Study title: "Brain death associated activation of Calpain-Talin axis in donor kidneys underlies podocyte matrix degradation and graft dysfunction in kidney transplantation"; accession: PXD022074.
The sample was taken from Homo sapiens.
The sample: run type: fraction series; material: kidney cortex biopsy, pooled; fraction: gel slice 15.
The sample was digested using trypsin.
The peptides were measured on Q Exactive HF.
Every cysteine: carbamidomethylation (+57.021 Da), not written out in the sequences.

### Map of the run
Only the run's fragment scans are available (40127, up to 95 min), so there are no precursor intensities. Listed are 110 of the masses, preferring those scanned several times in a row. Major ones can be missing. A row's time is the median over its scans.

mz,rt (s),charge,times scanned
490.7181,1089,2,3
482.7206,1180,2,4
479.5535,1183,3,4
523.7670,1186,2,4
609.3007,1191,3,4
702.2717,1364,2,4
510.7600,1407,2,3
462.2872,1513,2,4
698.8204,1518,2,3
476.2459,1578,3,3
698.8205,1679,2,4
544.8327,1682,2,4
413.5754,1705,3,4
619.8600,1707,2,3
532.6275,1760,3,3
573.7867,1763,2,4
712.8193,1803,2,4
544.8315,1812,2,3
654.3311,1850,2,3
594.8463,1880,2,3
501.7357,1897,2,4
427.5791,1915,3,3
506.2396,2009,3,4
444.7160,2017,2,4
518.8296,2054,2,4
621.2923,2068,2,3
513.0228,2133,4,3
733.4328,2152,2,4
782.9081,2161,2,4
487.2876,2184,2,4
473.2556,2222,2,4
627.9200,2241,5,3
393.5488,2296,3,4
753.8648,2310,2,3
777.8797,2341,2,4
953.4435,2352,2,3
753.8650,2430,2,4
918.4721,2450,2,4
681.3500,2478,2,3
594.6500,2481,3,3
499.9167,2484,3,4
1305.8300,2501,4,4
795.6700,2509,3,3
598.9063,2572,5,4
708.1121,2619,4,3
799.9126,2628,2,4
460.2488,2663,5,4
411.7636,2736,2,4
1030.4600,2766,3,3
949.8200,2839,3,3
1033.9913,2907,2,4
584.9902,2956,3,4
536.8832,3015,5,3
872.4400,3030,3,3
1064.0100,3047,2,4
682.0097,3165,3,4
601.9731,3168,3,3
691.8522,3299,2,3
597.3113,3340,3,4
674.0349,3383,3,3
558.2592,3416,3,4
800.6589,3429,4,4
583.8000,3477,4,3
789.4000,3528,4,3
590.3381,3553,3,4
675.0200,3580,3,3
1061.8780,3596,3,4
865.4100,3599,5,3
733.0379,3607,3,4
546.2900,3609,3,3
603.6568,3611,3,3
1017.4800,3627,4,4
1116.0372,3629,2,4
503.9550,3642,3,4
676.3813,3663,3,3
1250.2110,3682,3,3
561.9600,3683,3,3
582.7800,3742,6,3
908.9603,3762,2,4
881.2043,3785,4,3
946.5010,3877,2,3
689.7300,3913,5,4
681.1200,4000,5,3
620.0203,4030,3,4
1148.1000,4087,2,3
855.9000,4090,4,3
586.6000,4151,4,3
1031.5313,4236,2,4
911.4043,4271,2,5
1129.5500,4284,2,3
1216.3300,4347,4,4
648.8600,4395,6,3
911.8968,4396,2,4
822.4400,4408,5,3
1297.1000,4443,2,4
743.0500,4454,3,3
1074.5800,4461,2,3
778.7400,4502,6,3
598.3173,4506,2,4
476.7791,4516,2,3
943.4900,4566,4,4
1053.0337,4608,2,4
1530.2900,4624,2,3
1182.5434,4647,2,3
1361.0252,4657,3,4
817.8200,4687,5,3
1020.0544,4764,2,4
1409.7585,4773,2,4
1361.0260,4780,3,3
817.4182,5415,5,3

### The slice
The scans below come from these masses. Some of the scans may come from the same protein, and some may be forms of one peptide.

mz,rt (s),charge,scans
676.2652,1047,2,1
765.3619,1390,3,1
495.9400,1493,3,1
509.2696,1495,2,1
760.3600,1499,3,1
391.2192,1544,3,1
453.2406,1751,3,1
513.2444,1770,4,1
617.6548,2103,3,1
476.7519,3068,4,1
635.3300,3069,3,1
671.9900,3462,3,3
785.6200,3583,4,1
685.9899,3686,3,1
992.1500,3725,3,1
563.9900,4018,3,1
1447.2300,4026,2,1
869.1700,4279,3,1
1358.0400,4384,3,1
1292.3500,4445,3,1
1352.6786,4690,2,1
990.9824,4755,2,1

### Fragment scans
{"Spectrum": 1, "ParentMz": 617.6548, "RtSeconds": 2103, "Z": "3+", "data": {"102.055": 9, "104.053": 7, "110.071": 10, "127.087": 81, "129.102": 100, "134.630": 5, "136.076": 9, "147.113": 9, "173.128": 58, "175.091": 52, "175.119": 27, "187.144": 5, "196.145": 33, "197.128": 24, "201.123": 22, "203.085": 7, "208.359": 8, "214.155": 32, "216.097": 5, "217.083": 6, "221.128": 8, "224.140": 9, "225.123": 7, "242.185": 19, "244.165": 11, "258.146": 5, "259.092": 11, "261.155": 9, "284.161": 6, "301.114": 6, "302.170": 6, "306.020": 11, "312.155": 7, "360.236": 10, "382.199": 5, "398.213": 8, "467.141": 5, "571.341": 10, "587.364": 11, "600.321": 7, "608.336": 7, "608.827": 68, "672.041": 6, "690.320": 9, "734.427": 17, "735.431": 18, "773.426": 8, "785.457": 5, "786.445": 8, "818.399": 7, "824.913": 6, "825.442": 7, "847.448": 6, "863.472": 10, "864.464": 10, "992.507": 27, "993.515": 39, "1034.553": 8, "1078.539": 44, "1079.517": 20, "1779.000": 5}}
Likeliest peptide: AMDTLKIPYKYEHNK - 0.99
Source protein: Guanine nucleotide-binding protein G(q) subunit alpha (GNAQ, P50148)
Assigned peaks: {"immonium E": 102.055, "immonium M": 104.053, "immonium H": 110.071, "y1-H2O": 129.102, "immonium Y": 136.076, "y1": 147.113, "a2": 175.091, "b2": 203.085, "y2": 261.155, "y3": 398.213, "y5": 690.320, "b7": 773.426, "y6": 818.399, "y8": 1078.539}
Probably co-isolated: QIEEFNIGKR, 2+, precursor 617.33. Ions: y1 175.119, y3 360.236, y5 587.364, y6 734.427, y7 863.472

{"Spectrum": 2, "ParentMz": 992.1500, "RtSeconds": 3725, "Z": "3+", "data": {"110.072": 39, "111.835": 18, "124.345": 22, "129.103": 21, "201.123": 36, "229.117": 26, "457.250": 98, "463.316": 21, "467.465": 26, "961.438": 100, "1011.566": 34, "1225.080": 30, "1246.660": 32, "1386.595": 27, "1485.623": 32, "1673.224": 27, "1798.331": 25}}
Likeliest peptide: DLLEEKIM(ox)YSHLVDYFPEYDGPQR with an M+1 precursor - 0.60; or other - 0.40
Source protein: Guanine nucleotide-binding protein G(q) subunit alpha (GNAQ, P50148), if the peptide is right
Assigned peaks: {"immonium H": 110.072, "a2": 201.123, "b2": 229.117, "y4": 457.250, "y8": 961.438, "y11": 1386.595}

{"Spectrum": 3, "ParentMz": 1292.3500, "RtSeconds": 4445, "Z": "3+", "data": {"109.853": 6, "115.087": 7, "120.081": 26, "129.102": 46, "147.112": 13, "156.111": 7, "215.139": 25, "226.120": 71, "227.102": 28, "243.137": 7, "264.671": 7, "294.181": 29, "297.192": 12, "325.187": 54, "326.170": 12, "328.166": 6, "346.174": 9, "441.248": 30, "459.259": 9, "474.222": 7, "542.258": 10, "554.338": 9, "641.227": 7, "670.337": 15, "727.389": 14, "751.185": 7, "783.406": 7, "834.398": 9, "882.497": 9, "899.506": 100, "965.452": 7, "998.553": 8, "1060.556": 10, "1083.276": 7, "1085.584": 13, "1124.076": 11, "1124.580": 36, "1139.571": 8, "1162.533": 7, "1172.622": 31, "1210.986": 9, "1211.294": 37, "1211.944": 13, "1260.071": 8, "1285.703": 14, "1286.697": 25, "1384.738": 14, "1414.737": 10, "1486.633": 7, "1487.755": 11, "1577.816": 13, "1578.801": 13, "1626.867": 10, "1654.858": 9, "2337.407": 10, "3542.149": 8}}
Likeliest peptide: ELPQVSFVKLEAEGVPEVSEKYEISSVPTFLFFK with an M+2 precursor - 0.90
Source protein: Glutaredoxin-3 (GLRX3, O76003)
Assigned peaks: {"immonium F": 120.081, "y1-H2O": 129.102, "y1": 147.112, "a2": 215.139, "internal PQ": 226.120, "internal PE": 227.102, "b2": 243.137, "y2": 294.181, "internal PQV": 325.187, "internal VPE": 326.170, "internal PTF-H2O": 328.166, "internal PTF": 346.174, "y3": 441.248, "internal PTFL": 459.259, "y4": 554.338, "internal PEVSEK": 670.337, "b13-NH3 2+": 727.389, "b7-H2O": 783.406, "y7": 899.506, "y8": 998.553, "y9": 1085.584, "y19 2+": 1124.076, "y19 2+ isotope": 1124.580, "y10": 1172.622, "y11": 1285.703, "y11 isotope": 1286.697, "y12": 1414.737, "b27 2+": 1487.755, "y13": 1577.816, "b15": 1626.867}

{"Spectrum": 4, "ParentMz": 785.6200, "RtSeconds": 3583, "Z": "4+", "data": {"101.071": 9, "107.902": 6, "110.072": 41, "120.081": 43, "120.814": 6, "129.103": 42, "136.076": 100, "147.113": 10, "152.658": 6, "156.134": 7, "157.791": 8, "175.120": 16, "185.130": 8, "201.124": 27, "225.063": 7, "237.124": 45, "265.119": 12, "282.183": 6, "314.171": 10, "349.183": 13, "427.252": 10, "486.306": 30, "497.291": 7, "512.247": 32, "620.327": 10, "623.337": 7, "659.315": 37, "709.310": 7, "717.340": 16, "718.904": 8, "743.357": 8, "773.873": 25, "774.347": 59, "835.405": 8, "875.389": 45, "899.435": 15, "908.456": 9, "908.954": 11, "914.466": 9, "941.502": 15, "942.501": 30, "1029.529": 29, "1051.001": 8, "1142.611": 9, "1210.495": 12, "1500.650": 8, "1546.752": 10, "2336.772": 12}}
Likeliest peptide: KCAFISQASATMHLPATIGDYTDFYSSR with an M+1 precursor - 0.90
Source protein: Fumarylacetoacetase (FAH, P16930)
Assigned peaks: {"immonium Q": 101.071, "immonium H": 110.072, "immonium F": 120.081, "immonium Y": 136.076, "y1": 175.120, "internal IS": 201.124, "internal YT-CO": 237.124, "internal YT": 265.119, "internal LPA": 282.183, "y3": 349.183, "y4": 512.247, "b5": 620.327, "y5": 659.315, "b13 2+": 717.340, "b14 2+": 773.873, "y6": 774.347, "b7": 835.405, "y7": 875.389, "b17-H2O 2+": 899.435, "b17 2+": 908.456, "b17 2+ isotope": 908.954, "b20 2+": 1051.001, "y10": 1210.495, "b14": 1546.752}

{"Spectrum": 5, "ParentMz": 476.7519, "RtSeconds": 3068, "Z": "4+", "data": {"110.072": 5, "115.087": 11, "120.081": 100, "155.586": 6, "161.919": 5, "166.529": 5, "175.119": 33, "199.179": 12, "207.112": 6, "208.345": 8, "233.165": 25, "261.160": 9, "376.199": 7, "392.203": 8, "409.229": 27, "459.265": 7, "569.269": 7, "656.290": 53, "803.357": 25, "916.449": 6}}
Likeliest peptide: AANKELTFLLFSCPHR - 0.90
Source protein: IgG receptor FcRn large subunit p51 (FCGRT, P55899)
Assigned peaks: {"immonium H": 110.072, "a2": 115.087, "immonium F": 120.081, "y1": 175.119, "internal FL-CO": 233.165, "internal FL": 261.160, "y3-NH3": 392.203, "y3": 409.229, "y4": 569.269, "y5": 656.290, "y6": 803.357, "y7": 916.449}

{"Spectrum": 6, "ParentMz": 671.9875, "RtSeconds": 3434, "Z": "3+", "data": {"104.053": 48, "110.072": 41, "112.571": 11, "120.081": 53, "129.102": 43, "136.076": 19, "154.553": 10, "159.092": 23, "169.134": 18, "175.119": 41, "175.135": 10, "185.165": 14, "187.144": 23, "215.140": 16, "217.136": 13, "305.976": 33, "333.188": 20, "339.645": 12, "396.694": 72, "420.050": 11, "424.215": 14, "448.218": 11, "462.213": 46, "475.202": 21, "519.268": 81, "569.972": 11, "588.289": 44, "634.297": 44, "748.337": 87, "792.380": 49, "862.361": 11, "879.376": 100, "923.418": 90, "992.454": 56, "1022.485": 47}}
Likeliest peptide: AHEHIFGMVLMNDWSAR - 0.99
Source protein: Fumarylacetoacetase (FAH, P16930)
Assigned peaks: {"immonium M": 104.053, "immonium H": 110.072, "immonium F": 120.081, "immonium W": 159.092, "y1": 175.119, "y3": 333.188, "b7 2+": 396.694, "b8 2+": 462.213, "b4": 475.202, "y4": 519.268, "b5": 588.289, "y5": 634.297, "y6": 748.337, "b7": 792.380, "y7": 879.376, "b8": 923.418, "y8": 992.454, "b9": 1022.485}

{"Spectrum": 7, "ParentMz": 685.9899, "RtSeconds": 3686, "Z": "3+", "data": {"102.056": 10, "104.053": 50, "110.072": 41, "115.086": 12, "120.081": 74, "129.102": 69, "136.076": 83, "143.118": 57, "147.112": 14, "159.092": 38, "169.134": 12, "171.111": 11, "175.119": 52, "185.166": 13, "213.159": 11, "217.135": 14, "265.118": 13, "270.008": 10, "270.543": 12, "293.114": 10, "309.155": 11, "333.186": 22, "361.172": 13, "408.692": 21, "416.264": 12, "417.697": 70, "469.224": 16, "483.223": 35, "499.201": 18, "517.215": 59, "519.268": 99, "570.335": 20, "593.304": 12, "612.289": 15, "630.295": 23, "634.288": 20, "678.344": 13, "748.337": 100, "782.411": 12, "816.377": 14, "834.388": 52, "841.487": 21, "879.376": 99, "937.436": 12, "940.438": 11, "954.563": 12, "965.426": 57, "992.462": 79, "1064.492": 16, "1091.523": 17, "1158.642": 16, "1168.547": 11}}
Against scan 6, the neutral mass is about 42.01 Da heavier. Shared peaks include that scan's y1, y3, y4, y5, y6, y7 and y8. Moved by the same mass, divided by the ion's charge: scan 6's b4 to 517.215, b5 to 630.295, b7 to 834.388, b7 2+ to 417.697, b8 to 965.426.
Likeliest peptide: (ac)-AHEHIFGMVLMNDWSAR - 0.85; or other - 0.15
Source protein: Fumarylacetoacetase (FAH, P16930)
Assigned peaks: {"immonium E": 102.056, "immonium M": 104.053, "immonium H": 110.072, "immonium F": 120.081, "immonium W": 159.092, "y1": 175.119, "internal VL-CO": 185.166, "internal VL": 213.159, "y3": 333.186, "b7-H2O 2+": 408.692, "b7 2+": 417.697, "b8 2+": 483.223, "b4-H2O": 499.201, "b4": 517.215, "y4": 519.268, "b5-H2O": 612.289, "b5": 630.295, "y5": 634.288, "y6": 748.337, "b7-H2O": 816.377, "b7": 834.388, "y7": 879.376, "a8": 937.436, "b8": 965.426, "y8": 992.462, "b9": 1064.492, "y9": 1091.523}

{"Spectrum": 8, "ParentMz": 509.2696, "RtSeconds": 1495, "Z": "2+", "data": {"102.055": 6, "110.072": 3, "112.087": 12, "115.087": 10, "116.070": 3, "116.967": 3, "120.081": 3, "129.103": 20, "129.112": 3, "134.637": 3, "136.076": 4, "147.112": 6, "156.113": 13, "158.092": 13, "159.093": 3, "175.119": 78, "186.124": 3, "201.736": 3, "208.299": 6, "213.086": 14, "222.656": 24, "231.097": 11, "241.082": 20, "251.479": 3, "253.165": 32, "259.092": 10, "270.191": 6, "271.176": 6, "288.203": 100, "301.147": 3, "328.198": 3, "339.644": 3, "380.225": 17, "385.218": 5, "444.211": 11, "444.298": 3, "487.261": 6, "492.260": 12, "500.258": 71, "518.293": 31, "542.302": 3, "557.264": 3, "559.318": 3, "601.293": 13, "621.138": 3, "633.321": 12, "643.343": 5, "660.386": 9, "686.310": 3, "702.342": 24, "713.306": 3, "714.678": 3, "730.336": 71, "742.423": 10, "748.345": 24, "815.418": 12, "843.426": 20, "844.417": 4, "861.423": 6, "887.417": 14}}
Likeliest peptide: LRDDTELR - 0.99
Source protein: Fumarylacetoacetase (FAH, P16930)
Assigned peaks: {"immonium E": 102.055, "immonium R-NH3": 112.087, "y1-NH3": 158.092, "y1": 175.119, "internal TE-H2O": 213.086, "internal TE": 231.097, "b2-NH3": 253.165, "b2": 270.191, "y2-NH3": 271.176, "y2": 288.203, "b5 2+": 301.147, "b3": 385.218, "y7-NH3 2+": 444.211, "y4": 518.293, "b5": 601.293, "y5": 633.321, "a6": 702.342, "b6-NH3": 713.306, "b6": 730.336, "y6": 748.345, "b7": 843.426, "y7-NH3": 887.417}

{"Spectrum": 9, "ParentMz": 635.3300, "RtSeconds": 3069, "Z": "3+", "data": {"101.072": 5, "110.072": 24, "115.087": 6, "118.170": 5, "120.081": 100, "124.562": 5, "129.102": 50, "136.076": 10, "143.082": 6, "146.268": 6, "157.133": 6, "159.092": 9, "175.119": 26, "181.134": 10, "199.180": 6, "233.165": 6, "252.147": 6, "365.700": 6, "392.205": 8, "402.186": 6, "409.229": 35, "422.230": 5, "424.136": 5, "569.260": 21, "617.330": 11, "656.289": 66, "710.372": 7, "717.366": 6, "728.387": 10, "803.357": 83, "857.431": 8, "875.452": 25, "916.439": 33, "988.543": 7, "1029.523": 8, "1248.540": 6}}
Same neutral mass as scan 5, at another charge and at about the same time. Recurring here: scan 5's y1, y3, y4, y5, y6 and y7.
Likeliest peptide: AANKELTFLLFSCPHR - 0.90
Source protein: IgG receptor FcRn large subunit p51 (FCGRT, P55899)
Assigned peaks: {"immonium H": 110.072, "a2": 115.087, "immonium F": 120.081, "b2": 143.082, "y1": 175.119, "y3-NH3": 392.205, "y6 2+": 402.186, "y3": 409.229, "y4": 569.260, "y5": 656.289, "b7-H2O": 710.372, "b7": 728.387, "y6": 803.357, "b8": 875.452, "y7": 916.439, "b9": 988.543, "y8": 1029.523}

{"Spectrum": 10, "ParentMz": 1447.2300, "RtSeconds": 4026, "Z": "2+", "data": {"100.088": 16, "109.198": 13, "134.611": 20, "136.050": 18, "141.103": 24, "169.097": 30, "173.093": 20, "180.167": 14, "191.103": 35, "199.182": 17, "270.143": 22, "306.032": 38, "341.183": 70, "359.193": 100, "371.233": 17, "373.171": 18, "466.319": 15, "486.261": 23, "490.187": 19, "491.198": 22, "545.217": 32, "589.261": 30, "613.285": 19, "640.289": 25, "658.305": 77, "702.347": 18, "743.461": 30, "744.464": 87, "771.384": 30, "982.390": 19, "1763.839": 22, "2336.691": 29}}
Likeliest peptide: GDDTGVLLPTPGEAQDADLKDVNVIPATA with an M+1 precursor - 0.50; or GDDTGVLLPTPGEAQDADLKDVN(deam)VIPATA - 0.10; or other - 0.40
Source protein: IgG receptor FcRn large subunit p51 (FCGRT, P55899), if the peptide is right
Assigned peaks (top candidate): {"internal PA-CO": 141.103, "internal PA": 169.097, "y2-H2O": 173.093, "y2": 191.103, "internal PAT": 270.143, "y4-H2O": 341.183, "y4": 359.193, "internal DTGV": 373.171, "b6": 545.217, "b7-H2O": 640.289, "b7": 658.305, "b8": 771.384}

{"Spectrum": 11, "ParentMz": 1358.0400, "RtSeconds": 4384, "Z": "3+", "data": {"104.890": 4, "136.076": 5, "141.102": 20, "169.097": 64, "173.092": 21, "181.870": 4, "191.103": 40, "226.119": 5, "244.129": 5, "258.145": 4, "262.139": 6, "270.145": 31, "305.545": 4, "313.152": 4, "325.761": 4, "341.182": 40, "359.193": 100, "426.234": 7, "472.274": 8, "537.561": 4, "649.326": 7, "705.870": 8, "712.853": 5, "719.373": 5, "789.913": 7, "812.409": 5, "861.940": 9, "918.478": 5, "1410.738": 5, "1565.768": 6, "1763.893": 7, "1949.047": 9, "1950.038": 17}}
Likeliest peptide: SGLPAPWISLRGDDTGVLLPTPGEAQDADLKDVNVIPATA with an M+2 precursor - 0.55; or SGLPAPWISLRGDDTGVLLPTPGEAQDADLKDVN(deam)VIPATA with an M+1 precursor - 0.30; or SGLPAPWISLRGDDTGVLLPTPGEAQ(deam)DADLKDVNVIPATA with an M+1 precursor - 0.05
Source protein: IgG receptor FcRn large subunit p51 (FCGRT, P55899)
Assigned peaks (top candidate): {"internal PA-CO": 141.102, "internal PA": 169.097, "y2-H2O": 173.092, "y2": 191.103, "y3-H2O": 244.129, "b3": 258.145, "y3": 262.139, "internal PAT": 270.145, "y4-H2O": 341.182, "y4": 359.193, "b5": 426.234, "y5": 472.274, "b16 2+": 812.409, "b17 2+": 861.940, "b18 2+": 918.478, "b19": 1949.047, "b19 isotope": 1950.038}

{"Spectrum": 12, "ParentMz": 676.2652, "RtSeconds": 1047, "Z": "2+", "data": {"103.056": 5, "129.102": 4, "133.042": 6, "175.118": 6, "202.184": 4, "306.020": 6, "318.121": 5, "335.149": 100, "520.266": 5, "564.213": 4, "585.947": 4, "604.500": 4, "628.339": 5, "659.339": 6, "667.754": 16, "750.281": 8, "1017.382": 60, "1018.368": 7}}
Likeliest peptide: GNCNRGENDCR - 0.90
Source protein: Muscleblind-like protein 1 (MBNL1, Q9NR56)
Assigned peaks: {"immonium C(cam)": 133.042, "y1": 175.118, "y2-NH3": 318.121, "y2": 335.149, "y4": 564.213, "parent-NH3 2+": 667.754, "y6": 750.281, "b9": 1017.382}

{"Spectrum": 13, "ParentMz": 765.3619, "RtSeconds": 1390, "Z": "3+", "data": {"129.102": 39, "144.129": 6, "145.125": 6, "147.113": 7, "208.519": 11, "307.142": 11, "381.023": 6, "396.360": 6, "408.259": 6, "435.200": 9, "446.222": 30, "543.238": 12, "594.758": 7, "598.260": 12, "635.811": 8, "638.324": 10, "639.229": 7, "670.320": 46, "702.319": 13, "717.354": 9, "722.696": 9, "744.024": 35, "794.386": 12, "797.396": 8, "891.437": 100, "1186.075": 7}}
Likeliest peptide: RPM(ox)GQM(ox)KPDDSKPPVYGACK - 0.90
Source protein: Fumarylacetoacetase (FAH, P16930)
Assigned peaks: {"y1-H2O": 129.102, "y1": 147.113, "y2": 307.142, "y4": 435.200, "y8 2+": 446.222, "internal PDDSK": 543.238, "b10 2+": 594.758, "y5": 598.260, "b12 2+": 702.319, "parent-CH4SO 3+": 744.024, "y7": 794.386, "y8": 891.437}

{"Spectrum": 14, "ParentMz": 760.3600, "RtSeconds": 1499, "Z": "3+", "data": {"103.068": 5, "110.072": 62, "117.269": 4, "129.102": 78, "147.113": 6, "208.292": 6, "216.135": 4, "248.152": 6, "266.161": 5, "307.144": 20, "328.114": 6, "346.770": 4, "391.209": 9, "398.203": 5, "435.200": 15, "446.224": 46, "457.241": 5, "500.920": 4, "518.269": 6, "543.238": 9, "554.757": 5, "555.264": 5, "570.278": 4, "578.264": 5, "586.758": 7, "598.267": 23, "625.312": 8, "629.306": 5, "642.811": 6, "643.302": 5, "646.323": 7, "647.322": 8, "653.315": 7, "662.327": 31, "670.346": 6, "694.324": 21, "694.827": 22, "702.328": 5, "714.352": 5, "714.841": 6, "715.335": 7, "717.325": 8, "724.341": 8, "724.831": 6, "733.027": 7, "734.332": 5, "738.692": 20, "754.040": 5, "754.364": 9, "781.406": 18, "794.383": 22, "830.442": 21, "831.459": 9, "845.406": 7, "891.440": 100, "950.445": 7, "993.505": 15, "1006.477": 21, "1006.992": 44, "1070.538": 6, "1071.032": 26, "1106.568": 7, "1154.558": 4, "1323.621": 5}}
Likeliest peptide: RPMGQM(ox)KPDDSKPPVYGACK with an M+1 precursor - 0.95
Source protein: Fumarylacetoacetase (FAH, P16930)
Assigned peaks: {"y1-H2O": 129.102, "y1": 147.113, "y2": 307.144, "internal PDD": 328.114, "y4": 435.200, "y8 2+": 446.224, "internal PPVY": 457.241, "internal PDDSK": 543.238, "b5": 570.278, "b10 2+": 586.758, "y5": 598.267, "b6-CH4SO": 653.315, "b12 2+": 694.324, "b12 2+ isotope": 694.827, "b6": 717.325, "b13-NH3 2+": 734.332, "parent-CH4SO 3+": 738.692, "parent-H2O 3+": 754.040, "parent-NH3 3+": 754.364, "y7": 794.383, "b7": 845.406, "y8": 891.440, "y10": 1106.568}

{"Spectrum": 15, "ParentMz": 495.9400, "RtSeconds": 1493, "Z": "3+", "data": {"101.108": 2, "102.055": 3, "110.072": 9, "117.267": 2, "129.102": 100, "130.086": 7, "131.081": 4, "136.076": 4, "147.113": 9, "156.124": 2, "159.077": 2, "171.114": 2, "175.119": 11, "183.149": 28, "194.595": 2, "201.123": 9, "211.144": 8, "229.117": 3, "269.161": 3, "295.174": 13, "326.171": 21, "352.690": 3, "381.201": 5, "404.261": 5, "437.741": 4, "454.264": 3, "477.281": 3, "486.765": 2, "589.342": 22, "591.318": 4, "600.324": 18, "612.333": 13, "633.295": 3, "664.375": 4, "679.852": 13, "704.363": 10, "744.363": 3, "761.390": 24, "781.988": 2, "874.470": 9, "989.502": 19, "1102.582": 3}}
Likeliest peptide: GTKPIDLGN(deam)GQTRK - 0.99
Source protein: Fumarylacetoacetase (FAH, P16930)
Assigned peaks: {"immonium K": 101.108, "y1-H2O": 129.102, "y1-NH3": 130.086, "a2": 131.081, "y1": 147.113, "b2": 159.077, "internal LG": 171.114, "internal PI-CO": 183.149, "internal ID-CO": 201.123, "internal PI": 211.144, "internal ID": 229.117, "b3-H2O": 269.161, "y5 2+": 295.174, "internal PID": 326.171, "y6 2+": 352.690, "y7 2+": 381.201, "y3": 404.261, "y8 2+": 437.741, "internal KPID": 454.264, "y5": 589.342, "y11-H2O 2+": 591.318, "y11 2+": 600.324, "b6": 612.333, "y12 2+": 664.375, "y6": 704.363, "y7-NH3": 744.363, "y7": 761.390, "y8": 874.470, "y9": 989.502, "y10": 1102.582}

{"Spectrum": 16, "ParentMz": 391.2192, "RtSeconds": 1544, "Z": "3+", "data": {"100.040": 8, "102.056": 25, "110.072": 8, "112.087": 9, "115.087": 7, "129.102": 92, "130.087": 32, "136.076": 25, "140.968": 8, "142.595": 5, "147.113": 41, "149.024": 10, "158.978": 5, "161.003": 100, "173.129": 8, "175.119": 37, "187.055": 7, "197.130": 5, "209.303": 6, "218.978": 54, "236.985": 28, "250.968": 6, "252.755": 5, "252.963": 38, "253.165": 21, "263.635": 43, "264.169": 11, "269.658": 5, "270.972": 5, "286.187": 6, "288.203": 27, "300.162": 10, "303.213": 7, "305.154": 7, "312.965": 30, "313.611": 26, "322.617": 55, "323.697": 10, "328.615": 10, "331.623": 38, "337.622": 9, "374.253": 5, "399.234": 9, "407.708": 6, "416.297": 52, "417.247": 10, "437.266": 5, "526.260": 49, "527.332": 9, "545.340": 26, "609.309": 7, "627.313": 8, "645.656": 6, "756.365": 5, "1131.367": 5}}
Likeliest peptide: (+26)-LRDDTELRK - 0.65; or other - 0.35
Source protein: Fumarylacetoacetase (FAH, P16930), if the peptide is right
Assigned peaks: {"immonium E": 102.056, "immonium R-NH3": 112.087, "y1-H2O": 129.102, "y1-NH3": 130.087, "y1": 147.113, "b4 2+": 263.635, "y4-H2O 2+": 264.169, "y2-NH3": 286.187, "y2": 303.213, "b5-H2O 2+": 305.154, "y5 2+": 323.697, "internal ELR": 399.234, "y3": 416.297, "b4": 526.260, "y4-H2O": 527.332, "y4": 545.340, "b5": 627.313}

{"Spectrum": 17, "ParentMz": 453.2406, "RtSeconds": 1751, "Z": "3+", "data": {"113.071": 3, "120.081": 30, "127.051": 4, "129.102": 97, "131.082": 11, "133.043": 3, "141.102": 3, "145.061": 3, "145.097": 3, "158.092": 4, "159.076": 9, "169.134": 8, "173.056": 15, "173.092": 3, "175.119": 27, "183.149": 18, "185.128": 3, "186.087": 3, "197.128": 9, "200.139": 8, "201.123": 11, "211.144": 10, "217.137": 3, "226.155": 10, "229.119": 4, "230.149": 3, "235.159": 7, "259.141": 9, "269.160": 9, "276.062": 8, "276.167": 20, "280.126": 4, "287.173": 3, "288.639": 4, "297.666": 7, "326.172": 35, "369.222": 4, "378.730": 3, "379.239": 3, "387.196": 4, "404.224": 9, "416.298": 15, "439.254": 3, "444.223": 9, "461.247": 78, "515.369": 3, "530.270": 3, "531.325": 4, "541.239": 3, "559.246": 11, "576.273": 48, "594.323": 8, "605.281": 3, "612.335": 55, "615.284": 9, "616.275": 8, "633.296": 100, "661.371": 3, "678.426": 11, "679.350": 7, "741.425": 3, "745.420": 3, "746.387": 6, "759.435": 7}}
Relative to scan 15, this peptide measures about 128.10 Da lighter. Shared peaks include that scan's b2 and b6. Moved by the same mass, divided by the ion's charge: scan 15's y3 to 276.167 (y2 here), y5 to 461.247 (y4 here), y6 to 576.273 (y5 here), y6 2+ to 288.639 (y5 2+ here), y7 to 633.296 (y6 here).
Likeliest peptide: GTKPIDLGN(deam)GQTR - 0.99
Source protein: Fumarylacetoacetase (FAH, P16930)
Assigned peaks: {"a2": 131.082, "internal GN(deam)-CO": 145.061, "y1-NH3": 158.092, "b2": 159.076, "internal GN(deam)": 173.056, "y1": 175.119, "internal PI-CO": 183.149, "internal GQ": 186.087, "internal ID-CO": 201.123, "internal PI": 211.144, "internal KP": 226.155, "internal ID": 229.119, "internal TK": 230.149, "y2-NH3": 259.141, "b3-H2O": 269.160, "y2": 276.167, "y5-NH3 2+": 280.126, "b3": 287.173, "y5 2+": 288.639, "b6-H2O 2+": 297.666, "internal PID": 326.172, "y3-NH3": 387.196, "y3": 404.224, "internal PIDL": 439.254, "y4-NH3": 444.223, "y4": 461.247, "y5-NH3": 559.246, "y5": 576.273, "b6-H2O": 594.323, "b6": 612.335, "y6-H2O": 615.284, "y6-NH3": 616.275, "y6": 633.296, "y7": 746.387}

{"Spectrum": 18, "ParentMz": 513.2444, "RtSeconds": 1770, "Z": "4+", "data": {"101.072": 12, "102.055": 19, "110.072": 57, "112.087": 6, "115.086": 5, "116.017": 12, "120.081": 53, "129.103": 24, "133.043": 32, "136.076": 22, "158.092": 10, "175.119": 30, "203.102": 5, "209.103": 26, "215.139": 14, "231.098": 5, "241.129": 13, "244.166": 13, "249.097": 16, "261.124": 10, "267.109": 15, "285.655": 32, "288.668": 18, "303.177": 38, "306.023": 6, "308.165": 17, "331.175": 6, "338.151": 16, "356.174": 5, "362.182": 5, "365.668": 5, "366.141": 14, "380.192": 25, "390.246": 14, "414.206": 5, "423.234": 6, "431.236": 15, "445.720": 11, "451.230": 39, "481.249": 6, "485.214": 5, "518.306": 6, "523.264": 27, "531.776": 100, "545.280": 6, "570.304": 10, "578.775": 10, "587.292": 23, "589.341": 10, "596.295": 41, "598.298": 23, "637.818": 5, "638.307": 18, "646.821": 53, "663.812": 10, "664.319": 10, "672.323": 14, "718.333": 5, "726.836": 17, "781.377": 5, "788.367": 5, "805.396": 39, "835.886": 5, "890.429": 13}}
Likeliest peptide: LEHAFCTETRPYNQGAR - 0.99
Source protein: Methylthioribose-1-phosphate isomerase (MRI1, Q9BV20)
Assigned peaks: {"immonium Q": 101.072, "immonium E": 102.055, "immonium H": 110.072, "immonium R-NH3": 112.087, "immonium F": 120.081, "immonium C(cam)": 133.043, "immonium Y": 136.076, "y1-NH3": 158.092, "y1": 175.119, "internal TE-CO": 203.102, "internal HA": 209.103, "a2": 215.139, "internal TE": 231.098, "internal EH-H2O": 249.097, "internal PY": 261.124, "internal EH": 267.109, "y3": 303.177, "internal HAF": 356.174, "b3-H2O": 362.182, "b3": 380.192, "y4-NH3": 414.206, "a4": 423.234, "y4": 431.236, "b4": 451.230, "y8 2+": 481.249, "internal EHAF": 485.214, "y9-NH3 2+": 523.264, "y9 2+": 531.776, "y5": 545.280, "a5": 570.304, "y10-H2O 2+": 587.292, "y10 2+": 596.295, "b5": 598.298, "y11-H2O 2+": 637.818, "y11-NH3 2+": 638.307, "y11 2+": 646.821, "y12 2+": 726.836, "y7-NH3": 788.367, "y7": 805.396, "y14 2+": 835.886}

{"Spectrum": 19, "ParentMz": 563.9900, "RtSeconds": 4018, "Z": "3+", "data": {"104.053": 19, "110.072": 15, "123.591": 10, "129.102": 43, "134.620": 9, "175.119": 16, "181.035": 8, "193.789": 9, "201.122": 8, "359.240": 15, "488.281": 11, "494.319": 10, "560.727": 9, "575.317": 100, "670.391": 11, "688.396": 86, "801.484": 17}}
Likeliest peptide: IKTVDISMILSEAIR with an M+1 precursor - 0.90
Source protein: Phosphoribosyl pyrophosphate synthase-associated protein 2 (PRPSAP2, O60256)
Assigned peaks: {"immonium M": 104.053, "y1": 175.119, "internal TV": 201.122, "y3": 359.240, "y4": 488.281, "y5": 575.317, "y6-H2O": 670.391, "y6": 688.396, "y7": 801.484}

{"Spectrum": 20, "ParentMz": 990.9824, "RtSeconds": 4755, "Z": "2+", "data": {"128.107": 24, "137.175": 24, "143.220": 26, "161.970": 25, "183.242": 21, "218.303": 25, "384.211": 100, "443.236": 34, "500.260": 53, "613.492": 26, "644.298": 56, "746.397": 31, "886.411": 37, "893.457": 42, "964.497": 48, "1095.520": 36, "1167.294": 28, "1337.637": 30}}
Likeliest peptide: (ac)-LLDMELEMAFFVGPGNR - 0.90
Source protein: Fumarylacetoacetase (FAH, P16930)
Assigned peaks: {"a1": 128.107, "b3": 384.211, "y4": 443.236, "y5": 500.260, "b5": 644.298, "y7": 746.397, "b7": 886.411, "y8": 893.457, "y9": 964.497, "y10": 1095.520}

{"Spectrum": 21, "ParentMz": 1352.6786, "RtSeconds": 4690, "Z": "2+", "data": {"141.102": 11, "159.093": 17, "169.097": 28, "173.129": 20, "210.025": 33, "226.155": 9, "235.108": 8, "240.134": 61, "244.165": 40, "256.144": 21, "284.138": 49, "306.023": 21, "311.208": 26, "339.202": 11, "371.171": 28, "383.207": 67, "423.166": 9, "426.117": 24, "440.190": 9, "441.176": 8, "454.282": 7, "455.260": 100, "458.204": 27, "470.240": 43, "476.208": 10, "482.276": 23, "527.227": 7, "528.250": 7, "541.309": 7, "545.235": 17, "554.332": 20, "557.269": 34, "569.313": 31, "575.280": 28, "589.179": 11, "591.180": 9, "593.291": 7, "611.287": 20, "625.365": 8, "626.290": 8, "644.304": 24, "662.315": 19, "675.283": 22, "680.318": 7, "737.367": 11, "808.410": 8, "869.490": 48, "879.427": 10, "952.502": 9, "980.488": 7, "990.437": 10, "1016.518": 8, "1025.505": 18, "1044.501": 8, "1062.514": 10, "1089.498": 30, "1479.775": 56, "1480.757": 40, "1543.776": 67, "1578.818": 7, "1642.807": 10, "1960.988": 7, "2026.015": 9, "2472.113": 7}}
Likeliest peptide: SFGTTVSPWVVPMDALM(ox)PFAVPNPK - 0.85; or other - 0.15
Source protein: Fumarylacetoacetase (FAH, P16930)
Assigned peaks: {"immonium W": 159.093, "y2-H2O": 226.155, "b2": 235.108, "y2": 244.165, "internal SPW": 371.171, "internal PWV": 383.207, "y4": 455.260, "internal VSPW": 470.240, "b5-H2O": 476.208, "internal PWVV": 482.276, "internal PMDAL": 528.250, "y5": 554.332, "b6-H2O": 575.280, "b6": 593.291, "y6": 625.365, "b7-H2O": 662.315, "internal PMDALM(ox)": 675.283, "b7": 680.318, "y8": 869.490, "y9": 1016.518, "b10-H2O": 1044.501, "b10": 1062.514, "y14": 1543.776, "y15": 1642.807}

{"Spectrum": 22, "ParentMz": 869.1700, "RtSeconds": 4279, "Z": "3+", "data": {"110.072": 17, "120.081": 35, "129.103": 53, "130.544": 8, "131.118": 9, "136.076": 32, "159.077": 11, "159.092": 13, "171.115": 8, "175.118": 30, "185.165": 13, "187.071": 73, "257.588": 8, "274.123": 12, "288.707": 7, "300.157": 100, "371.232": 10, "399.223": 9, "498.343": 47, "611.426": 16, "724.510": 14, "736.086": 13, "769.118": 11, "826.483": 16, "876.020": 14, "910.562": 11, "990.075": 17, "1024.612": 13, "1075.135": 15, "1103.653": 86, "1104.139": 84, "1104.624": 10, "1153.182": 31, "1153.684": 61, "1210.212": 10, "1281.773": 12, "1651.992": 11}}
Likeliest peptide: GELVGGLDIVKELKENGELLPILR with an M+1 precursor - 0.99
Source protein: Glutaredoxin-3 (GLRX3, O76003)
Assigned peaks: {"a2": 159.077, "internal GL": 171.115, "y1": 175.118, "b2": 187.071, "b3": 300.157, "a4": 371.232, "b4": 399.223, "y4": 498.343, "y5": 611.426, "y6": 724.510, "y21 3+": 769.118, "y14 2+": 826.483, "y15 2+": 876.020, "y8": 910.562, "y17 2+": 990.075, "y9": 1024.612, "y19 2+": 1075.135, "y20 2+": 1103.653, "y21 2+": 1153.182, "y21 2+ isotope": 1153.684, "y11": 1281.773, "y14": 1651.992}

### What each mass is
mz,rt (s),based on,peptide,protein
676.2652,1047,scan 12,GNCNRGENDCR,MBNL1
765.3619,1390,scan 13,RPM(ox)GQM(ox)KPDDSKPPVYGACK,FAH
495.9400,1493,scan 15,GTKPIDLGN(deam)GQTRK,FAH
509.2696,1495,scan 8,LRDDTELR,FAH
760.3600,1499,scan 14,RPMGQM(ox)KPDDSKPPVYGACK with an M+1 precursor,FAH
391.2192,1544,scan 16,(+26)-LRDDTELRK (uncertain),"FAH, if the peptide is right"
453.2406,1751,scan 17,GTKPIDLGN(deam)GQTR,FAH
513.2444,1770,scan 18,LEHAFCTETRPYNQGAR,MRI1
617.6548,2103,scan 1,AMDTLKIPYKYEHNK,GNAQ
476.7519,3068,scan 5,AANKELTFLLFSCPHR,FCGRT
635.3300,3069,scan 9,AANKELTFLLFSCPHR,FCGRT
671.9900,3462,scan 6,AHEHIFGMVLMNDWSAR,FAH
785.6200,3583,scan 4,KCAFISQASATMHLPATIGDYTDFYSSR with an M+1 precursor,FAH
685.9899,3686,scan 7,(ac)-AHEHIFGMVLMNDWSAR,FAH
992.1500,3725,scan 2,DLLEEKIM(ox)YSHLVDYFPEYDGPQR with an M+1 precursor (uncertain),"GNAQ, if the peptide is right"
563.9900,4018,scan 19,IKTVDISMILSEAIR with an M+1 precursor,PRPSAP2
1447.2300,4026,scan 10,GDDTGVLLPTPGEAQDADLKDVNVIPATA with an M+1 precursor (only a guess),"FCGRT, if the peptide is right"
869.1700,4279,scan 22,GELVGGLDIVKELKENGELLPILR with an M+1 precursor,GLRX3
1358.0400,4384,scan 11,SGLPAPWISLRGDDTGVLLPTPGEAQDADLKDVNVIPATA with an M+2 precursor (uncertain),FCGRT
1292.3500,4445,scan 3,ELPQVSFVKLEAEGVPEVSEKYEISSVPTFLFFK with an M+2 precursor,GLRX3
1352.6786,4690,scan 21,SFGTTVSPWVVPMDALM(ox)PFAVPNPK,FAH
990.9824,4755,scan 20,(ac)-LLDMELEMAFFVGPGNR,FAH

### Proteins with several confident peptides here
- Scans 3 and 22: 2 peptides of Glutaredoxin-3 (GLRX3, O76003). These scans cover residues 59-92 and 309-332 of its 335 residues.
- Scans 4, 6, 7, 8, 13, 14, 15, 17, 20 and 21: 8 peptides of Fumarylacetoacetase (FAH, P16930). These scans cover residues 96-131, 175-211, 221-237, 254-278 and 369-382 of its 419 residues. Scan 16 may belong here too.
- Scans 5, 9 and 11: 2 peptides of IgG receptor FcRn large subunit p51 (FCGRT, P55899). These scans cover residues 170-185 and 326-365 of its 365 residues. Scan 10 may belong here too.